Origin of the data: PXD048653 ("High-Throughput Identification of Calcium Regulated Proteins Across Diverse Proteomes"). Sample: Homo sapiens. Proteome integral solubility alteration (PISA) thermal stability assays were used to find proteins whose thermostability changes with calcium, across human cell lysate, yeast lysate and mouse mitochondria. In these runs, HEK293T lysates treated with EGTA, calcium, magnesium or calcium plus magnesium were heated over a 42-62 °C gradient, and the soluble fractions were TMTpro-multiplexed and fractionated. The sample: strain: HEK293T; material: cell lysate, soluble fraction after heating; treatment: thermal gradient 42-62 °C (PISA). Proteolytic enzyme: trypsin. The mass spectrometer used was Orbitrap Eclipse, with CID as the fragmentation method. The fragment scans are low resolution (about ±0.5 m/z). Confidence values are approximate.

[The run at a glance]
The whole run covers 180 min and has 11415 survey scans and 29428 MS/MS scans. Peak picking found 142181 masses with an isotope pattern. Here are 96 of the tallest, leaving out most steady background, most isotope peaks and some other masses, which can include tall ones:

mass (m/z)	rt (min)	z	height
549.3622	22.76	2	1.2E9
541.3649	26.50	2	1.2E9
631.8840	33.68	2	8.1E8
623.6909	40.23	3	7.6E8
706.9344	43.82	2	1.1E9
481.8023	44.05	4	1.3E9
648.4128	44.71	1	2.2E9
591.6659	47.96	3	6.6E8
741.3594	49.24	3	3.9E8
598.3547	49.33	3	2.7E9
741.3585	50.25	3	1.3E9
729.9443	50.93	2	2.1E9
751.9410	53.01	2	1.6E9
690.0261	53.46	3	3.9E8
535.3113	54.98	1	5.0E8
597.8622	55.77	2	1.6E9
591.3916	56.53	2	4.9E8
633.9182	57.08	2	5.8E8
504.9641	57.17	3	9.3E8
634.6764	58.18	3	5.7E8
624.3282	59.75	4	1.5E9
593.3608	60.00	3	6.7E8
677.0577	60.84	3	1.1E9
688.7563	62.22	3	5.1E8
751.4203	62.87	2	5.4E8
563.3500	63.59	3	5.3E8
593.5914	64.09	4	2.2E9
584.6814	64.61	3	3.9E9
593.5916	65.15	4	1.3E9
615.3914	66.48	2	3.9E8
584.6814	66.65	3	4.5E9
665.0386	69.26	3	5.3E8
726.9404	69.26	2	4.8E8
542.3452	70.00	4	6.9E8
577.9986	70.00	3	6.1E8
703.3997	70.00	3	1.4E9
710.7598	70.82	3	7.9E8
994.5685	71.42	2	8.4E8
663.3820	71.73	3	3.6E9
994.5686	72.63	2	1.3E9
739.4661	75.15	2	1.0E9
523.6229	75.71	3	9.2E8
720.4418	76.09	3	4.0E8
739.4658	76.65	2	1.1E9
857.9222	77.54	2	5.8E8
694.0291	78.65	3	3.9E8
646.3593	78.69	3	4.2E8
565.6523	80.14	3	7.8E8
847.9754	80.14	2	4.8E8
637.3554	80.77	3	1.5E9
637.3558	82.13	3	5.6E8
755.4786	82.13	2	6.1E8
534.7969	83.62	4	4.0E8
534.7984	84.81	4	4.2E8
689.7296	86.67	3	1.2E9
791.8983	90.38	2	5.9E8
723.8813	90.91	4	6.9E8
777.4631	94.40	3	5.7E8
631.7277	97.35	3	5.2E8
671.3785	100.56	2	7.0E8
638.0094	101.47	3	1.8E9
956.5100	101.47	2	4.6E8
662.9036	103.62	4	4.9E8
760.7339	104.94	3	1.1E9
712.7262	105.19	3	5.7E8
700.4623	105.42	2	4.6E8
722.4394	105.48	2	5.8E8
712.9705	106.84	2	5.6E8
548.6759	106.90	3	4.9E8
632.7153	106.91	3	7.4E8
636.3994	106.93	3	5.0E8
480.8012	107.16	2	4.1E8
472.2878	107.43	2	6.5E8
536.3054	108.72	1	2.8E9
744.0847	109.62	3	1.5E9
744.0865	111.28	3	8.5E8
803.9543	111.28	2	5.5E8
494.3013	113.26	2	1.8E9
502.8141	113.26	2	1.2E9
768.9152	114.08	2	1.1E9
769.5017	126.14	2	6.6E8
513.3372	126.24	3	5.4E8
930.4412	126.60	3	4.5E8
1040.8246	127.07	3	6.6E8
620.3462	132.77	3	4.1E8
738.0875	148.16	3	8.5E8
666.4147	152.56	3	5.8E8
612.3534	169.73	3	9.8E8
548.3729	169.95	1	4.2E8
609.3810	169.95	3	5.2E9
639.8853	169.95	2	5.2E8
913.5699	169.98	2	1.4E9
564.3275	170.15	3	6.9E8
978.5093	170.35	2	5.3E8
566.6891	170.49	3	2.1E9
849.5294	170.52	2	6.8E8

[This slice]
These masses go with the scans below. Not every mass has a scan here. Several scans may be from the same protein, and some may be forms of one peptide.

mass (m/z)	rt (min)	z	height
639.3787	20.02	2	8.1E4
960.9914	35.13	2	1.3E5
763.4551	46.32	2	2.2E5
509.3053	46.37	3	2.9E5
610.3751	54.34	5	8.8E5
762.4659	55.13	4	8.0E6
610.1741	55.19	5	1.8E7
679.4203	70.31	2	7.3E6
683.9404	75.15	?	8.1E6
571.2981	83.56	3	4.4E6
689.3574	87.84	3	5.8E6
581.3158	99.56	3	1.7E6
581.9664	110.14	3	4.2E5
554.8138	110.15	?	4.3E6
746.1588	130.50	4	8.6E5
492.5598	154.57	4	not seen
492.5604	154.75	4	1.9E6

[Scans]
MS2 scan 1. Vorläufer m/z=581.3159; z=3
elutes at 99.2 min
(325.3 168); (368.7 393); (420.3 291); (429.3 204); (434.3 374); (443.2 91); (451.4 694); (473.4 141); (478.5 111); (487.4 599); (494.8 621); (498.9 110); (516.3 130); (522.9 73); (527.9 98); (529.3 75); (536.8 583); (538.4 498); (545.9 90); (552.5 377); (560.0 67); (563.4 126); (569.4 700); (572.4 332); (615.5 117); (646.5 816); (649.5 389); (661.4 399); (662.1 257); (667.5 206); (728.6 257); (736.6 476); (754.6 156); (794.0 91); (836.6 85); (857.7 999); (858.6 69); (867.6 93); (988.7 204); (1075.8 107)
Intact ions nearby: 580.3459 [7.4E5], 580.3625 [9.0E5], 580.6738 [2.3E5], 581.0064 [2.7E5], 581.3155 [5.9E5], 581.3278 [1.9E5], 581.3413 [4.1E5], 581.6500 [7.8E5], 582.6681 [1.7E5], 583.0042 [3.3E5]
What each peak is:
420.3: b4-H2O++
429.3: b4++
443.2: y5++
451.4: y1
494.8: b5++
498.9: y6-H2O++
529.3: b6-H2O++
538.4: b6++
552.5: y2
615.5: b2
646.5: b8++
649.5: y3-H2O
667.5: y3
728.6: b3
754.6: y4
857.7: b4
858.6: b4 isotope
867.6: y5-H2O
988.7: b5
1075.8: b6
Rank 1: (+304.21)-YFLEMSDTK(+304.21) [99%]

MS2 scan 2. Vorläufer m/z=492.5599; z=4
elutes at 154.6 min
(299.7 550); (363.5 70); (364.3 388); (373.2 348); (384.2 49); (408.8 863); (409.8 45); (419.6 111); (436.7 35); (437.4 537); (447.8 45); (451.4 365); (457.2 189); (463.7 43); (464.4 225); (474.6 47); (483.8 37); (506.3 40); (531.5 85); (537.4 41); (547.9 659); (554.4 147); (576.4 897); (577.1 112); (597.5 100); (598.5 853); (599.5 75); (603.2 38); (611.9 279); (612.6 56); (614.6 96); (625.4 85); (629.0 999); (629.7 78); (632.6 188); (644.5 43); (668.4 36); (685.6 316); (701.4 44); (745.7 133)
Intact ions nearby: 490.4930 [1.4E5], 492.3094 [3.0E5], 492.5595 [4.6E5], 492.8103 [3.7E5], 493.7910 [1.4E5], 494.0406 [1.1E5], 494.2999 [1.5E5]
What each peak is:
437.4: b6++
451.4: y1
531.5: b2
547.9: y7++
576.4: y8++
598.5: y2
599.5: y2 isotope
611.9: y9++
614.6: b3-H2O
629.0: b10++
632.6: b3
685.6: b11++
745.7: b4
Rank 1: (+304.21)-IITLAGPTNAIFK(+304.21) [99%]

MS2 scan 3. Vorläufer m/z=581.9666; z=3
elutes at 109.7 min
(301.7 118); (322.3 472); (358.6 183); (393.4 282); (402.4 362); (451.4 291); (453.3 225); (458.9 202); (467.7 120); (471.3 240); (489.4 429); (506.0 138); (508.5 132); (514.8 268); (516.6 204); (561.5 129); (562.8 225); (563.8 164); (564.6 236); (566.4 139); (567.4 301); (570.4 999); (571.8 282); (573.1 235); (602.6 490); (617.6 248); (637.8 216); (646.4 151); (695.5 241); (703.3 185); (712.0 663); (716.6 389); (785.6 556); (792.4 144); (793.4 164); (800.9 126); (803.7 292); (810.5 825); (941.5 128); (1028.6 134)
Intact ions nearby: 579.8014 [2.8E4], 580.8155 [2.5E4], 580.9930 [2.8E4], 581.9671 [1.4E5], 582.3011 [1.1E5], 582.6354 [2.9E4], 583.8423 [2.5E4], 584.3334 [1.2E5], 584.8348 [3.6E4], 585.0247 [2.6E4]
What each peak is:
322.3: y2
402.4: b5++
453.3: y3
458.9: b6-H2O++
471.3: y7++
489.4: b2
506.0: y8-H2O++
514.8: y8++
516.6: b7-H2O++
562.8: y9-H2O++
567.4: y4
571.8: y9++
602.6: b3
646.4: b9++
695.5: y5
712.0: b10++
716.6: b4
785.6: b11++
793.4: y6-NH3
803.7: b5
810.5: y6
941.5: y7
1028.6: y8
Rank 1: (+304.21)-ALINSMDQNMFR [99%]

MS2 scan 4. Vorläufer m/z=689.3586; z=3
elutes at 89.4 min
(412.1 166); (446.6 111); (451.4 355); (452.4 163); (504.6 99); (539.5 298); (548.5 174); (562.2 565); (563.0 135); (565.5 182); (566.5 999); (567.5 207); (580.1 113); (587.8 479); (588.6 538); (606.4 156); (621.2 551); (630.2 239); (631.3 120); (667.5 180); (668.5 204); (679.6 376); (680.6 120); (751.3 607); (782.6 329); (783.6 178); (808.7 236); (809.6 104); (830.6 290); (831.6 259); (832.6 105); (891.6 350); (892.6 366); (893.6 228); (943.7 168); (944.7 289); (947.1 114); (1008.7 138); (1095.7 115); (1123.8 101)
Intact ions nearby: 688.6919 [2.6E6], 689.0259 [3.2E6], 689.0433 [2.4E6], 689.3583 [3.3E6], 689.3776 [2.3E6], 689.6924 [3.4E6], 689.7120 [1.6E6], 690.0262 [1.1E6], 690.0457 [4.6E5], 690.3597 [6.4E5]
What each peak is:
451.4: y1
539.5: b7-H2O++
548.5: b7++ or y2-H2O
566.5: y2
567.5: y2 isotope
621.2: b8-H2O++
630.2: b8++
668.5: b3
679.6: y3
680.6: y3 isotope
751.3: b10++
782.6: b4
783.6: b4 isotope
1008.7: b6
1095.7: b7
Rank 1: (+304.21)-ESFNPESYELDK(+304.21) [95%]

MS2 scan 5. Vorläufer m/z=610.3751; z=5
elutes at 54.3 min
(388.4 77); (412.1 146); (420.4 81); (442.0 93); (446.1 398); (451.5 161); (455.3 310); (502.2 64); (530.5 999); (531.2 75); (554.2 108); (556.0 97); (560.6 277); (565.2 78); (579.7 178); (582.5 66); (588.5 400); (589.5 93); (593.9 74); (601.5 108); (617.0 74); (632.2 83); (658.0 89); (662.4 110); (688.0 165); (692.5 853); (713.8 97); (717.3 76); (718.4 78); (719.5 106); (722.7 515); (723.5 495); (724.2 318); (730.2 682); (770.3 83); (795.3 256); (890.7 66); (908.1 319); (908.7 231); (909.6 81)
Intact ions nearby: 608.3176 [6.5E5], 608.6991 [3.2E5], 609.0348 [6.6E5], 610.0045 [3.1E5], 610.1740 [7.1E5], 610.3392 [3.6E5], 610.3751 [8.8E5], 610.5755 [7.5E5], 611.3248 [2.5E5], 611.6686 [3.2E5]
What each peak is:
420.4: b1
455.3: b3++
530.5: y8+++
560.6: b5++
617.0: b6++
713.8: y13+++
730.2: b8++
795.3: y8++
Rank 1: (+304.21)-DGK(+304.21)PLLPEPEEK(+304.21)PK(+304.21)PR via the M+1 peak [50%]

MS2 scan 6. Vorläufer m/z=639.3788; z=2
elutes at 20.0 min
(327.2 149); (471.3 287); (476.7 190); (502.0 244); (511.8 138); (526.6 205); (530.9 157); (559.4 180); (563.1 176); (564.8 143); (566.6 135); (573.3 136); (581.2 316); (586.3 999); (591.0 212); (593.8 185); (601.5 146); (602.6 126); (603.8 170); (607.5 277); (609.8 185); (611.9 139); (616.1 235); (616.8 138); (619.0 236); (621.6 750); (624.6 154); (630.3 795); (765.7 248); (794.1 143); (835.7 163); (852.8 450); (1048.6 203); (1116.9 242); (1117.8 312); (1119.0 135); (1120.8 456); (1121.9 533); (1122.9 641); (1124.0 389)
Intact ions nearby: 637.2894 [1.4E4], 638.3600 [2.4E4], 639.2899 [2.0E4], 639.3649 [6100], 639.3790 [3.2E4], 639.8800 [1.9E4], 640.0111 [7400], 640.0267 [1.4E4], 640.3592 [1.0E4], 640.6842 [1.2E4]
What each peak is:
327.2: b4
476.7: y6++
511.8: y7++
607.5: y2
630.3: parent-H2O++
765.7: y4
835.7: y5-NH3
852.8: y5
Rank 1: (+42.01)-AAAAVSSAK(+304.21)R [98%]

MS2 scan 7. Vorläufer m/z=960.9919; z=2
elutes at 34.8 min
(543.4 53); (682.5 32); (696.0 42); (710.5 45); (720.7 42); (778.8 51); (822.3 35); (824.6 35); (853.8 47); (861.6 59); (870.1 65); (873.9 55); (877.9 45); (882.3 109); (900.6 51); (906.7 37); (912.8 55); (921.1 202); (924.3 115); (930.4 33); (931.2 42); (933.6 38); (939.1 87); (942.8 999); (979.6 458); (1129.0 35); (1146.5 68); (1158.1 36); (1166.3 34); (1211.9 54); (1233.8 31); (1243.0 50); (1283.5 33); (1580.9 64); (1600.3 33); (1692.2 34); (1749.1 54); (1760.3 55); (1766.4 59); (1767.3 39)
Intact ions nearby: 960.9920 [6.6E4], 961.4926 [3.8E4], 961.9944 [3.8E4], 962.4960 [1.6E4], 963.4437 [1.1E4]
What each peak is:
543.4: y5
682.5: a5
710.5: b5
942.8: y10
979.6: b8
1211.9: y13
Rank 1: (+304.21)-SGGGFGPDPGSGTTVPAR [60%]

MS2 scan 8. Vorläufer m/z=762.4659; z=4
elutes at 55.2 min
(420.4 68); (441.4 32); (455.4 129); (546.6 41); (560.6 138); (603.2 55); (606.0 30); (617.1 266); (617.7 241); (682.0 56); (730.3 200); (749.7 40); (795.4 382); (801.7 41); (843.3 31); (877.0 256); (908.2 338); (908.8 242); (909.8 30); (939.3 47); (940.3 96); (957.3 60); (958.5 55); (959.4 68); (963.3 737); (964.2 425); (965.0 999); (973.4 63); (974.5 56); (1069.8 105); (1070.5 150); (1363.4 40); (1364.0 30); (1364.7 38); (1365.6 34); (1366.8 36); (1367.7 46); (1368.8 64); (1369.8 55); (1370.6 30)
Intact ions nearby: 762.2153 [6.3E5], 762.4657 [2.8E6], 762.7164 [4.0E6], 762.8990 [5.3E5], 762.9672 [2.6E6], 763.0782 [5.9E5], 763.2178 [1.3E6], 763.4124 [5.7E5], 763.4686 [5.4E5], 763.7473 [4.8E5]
What each peak is:
420.4: b1
455.4: b3++
560.6: b5++
606.0: y10+++
617.1: b6++
617.7: y5++
682.0: y6++
730.3: b8++
795.4: y8++
843.3: b10++
877.0: y15+++
908.2: y10++
965.0: y11++
1069.8: y13++
Rank 1: (+304.21)-DGK(+304.21)PLLPEPEEK(+304.21)PK(+304.21)PR [99%]

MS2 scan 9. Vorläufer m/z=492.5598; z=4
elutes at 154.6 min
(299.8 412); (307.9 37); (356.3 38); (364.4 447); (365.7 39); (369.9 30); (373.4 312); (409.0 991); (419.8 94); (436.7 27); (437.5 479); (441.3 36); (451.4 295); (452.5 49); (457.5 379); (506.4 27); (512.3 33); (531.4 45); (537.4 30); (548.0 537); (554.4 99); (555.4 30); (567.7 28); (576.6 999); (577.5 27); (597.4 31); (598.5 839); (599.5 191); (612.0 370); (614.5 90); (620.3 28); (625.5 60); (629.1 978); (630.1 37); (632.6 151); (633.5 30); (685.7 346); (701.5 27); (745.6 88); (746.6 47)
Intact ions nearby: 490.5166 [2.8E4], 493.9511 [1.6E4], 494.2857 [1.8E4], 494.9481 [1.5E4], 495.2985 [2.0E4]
The same precursor as scan 2 and at about the same time. Shared peaks include scan 2's b6++, b10++, b11++, y1, y2, y7++, y8++ and y9++.
What each peak is:
299.8: y2++
437.5: b6++
451.4: y1
452.5: y1 isotope
531.4: b2
548.0: y7++
576.6: y8++
598.5: y2
599.5: y2 isotope
612.0: y9++
614.5: b3-H2O
629.1: b10++
632.6: b3
633.5: b3 isotope
685.7: b11++
745.6: b4
746.6: b4 isotope
Rank 1: (+304.21)-IITLAGPTNAIFK(+304.21) [99%]

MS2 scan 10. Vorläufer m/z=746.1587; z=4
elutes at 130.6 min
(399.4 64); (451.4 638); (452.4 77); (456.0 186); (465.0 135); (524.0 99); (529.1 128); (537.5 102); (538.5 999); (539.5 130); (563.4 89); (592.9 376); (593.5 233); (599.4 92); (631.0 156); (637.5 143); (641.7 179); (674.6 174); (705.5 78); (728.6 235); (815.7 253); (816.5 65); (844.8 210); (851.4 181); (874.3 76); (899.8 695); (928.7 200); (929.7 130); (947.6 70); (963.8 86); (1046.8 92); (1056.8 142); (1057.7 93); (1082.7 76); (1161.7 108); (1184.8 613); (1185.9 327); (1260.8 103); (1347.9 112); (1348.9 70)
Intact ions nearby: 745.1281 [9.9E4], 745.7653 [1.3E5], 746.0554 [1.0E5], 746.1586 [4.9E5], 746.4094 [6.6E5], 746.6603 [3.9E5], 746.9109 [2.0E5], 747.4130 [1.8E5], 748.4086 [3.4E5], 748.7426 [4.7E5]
What each peak is:
451.4: y1
452.4: y1 isotope
465.0: b5++
529.1: b6++
538.5: y2
539.5: y2 isotope
592.9: b7++
637.5: y3
641.7: b8++
728.6: b3
815.7: b4
816.5: b4 isotope
851.4: y14++
874.3: b13++
899.8: y15++
928.7: b5
929.7: b5 isotope
963.8: y16++
1056.8: b6
1057.7: b6 isotope
1184.8: b7
1185.9: b7 isotope
1347.9: y10-NH3
1348.9: y10-NH3 isotope
Rank 1: (+304.21)-YFISLQQPPAPAEPESAVDVSK(+304.21) [90%]

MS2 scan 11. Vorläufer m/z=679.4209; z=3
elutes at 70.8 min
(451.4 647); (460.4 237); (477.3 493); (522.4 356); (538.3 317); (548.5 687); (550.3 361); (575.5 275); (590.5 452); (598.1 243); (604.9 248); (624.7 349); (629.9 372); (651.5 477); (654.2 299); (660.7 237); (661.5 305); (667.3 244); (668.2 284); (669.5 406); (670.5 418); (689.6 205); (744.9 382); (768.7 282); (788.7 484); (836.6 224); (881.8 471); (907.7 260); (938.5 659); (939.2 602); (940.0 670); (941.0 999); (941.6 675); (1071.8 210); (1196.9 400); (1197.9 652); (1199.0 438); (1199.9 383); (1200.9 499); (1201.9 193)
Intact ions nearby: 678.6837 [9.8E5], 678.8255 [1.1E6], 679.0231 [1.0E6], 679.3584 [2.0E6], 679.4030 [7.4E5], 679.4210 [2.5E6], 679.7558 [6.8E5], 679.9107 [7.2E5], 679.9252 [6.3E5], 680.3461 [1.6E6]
What each peak is: none made
Rank 1: unassigned

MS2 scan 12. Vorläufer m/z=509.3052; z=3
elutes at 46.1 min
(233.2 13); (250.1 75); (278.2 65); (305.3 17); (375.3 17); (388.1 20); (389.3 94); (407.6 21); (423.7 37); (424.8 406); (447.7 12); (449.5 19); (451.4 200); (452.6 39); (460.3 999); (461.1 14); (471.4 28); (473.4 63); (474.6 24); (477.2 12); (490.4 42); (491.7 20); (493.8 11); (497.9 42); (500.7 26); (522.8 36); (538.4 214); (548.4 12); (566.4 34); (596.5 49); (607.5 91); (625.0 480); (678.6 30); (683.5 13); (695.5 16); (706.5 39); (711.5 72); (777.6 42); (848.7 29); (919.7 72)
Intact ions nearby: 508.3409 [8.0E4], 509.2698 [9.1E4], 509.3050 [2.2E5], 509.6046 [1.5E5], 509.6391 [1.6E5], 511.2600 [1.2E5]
What each peak is:
389.3: b4++
424.8: b5++ or y6++
451.4: y1
460.3: b6++
490.4: y2-H2O
538.4: b8++
607.5: y3
777.6: b4
919.7: b6
Rank 1: (+304.21)-NC(+57.02)VVAAVGK(+304.21) [99%]

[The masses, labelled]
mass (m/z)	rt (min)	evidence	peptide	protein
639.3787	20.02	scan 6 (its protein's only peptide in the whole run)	(+42.01)-AAAAVSSAK(+304.21)R	MTHFS (rests on one peptide)
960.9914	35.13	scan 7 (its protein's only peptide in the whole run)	(+304.21)-SGGGFGPDPGSGTTVPAR (uncertain)	SENP3, if the peptide is right (rests on one peptide)
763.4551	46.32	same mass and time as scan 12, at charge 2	(+304.21)-NC(+57.02)VVAAVGK(+304.21)	WDR41
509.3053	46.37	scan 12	(+304.21)-NC(+57.02)VVAAVGK(+304.21)	WDR41
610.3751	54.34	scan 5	(+304.21)-DGK(+304.21)PLLPEPEEK(+304.21)PK(+304.21)PR via the M+1 peak (uncertain)	CAST, if the peptide is right
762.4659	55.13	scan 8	(+304.21)-DGK(+304.21)PLLPEPEEK(+304.21)PK(+304.21)PR	CAST
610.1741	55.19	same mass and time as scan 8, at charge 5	(+304.21)-DGK(+304.21)PLLPEPEEK(+304.21)PK(+304.21)PR	CAST
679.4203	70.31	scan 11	unknown	-
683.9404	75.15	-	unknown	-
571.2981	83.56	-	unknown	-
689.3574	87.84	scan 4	(+304.21)-ESFNPESYELDK(+304.21)	SEPHS1
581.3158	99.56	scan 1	(+304.21)-YFLEMSDTK(+304.21)	PRKCQ
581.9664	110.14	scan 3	(+304.21)-ALINSMDQNMFR	PRKCQ
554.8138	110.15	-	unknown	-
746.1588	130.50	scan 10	(+304.21)-YFISLQQPPAPAEPESAVDVSK(+304.21)	RNF25
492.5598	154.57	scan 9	(+304.21)-IITLAGPTNAIFK(+304.21)	PCBP2
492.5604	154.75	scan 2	(+304.21)-IITLAGPTNAIFK(+304.21)	PCBP2

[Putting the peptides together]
- Scans 1 and 3: 2 peptides of Protein kinase C theta type (PRKCQ, Q04759). These scans cover residues 121-129 and 681-692 of its 706 residues.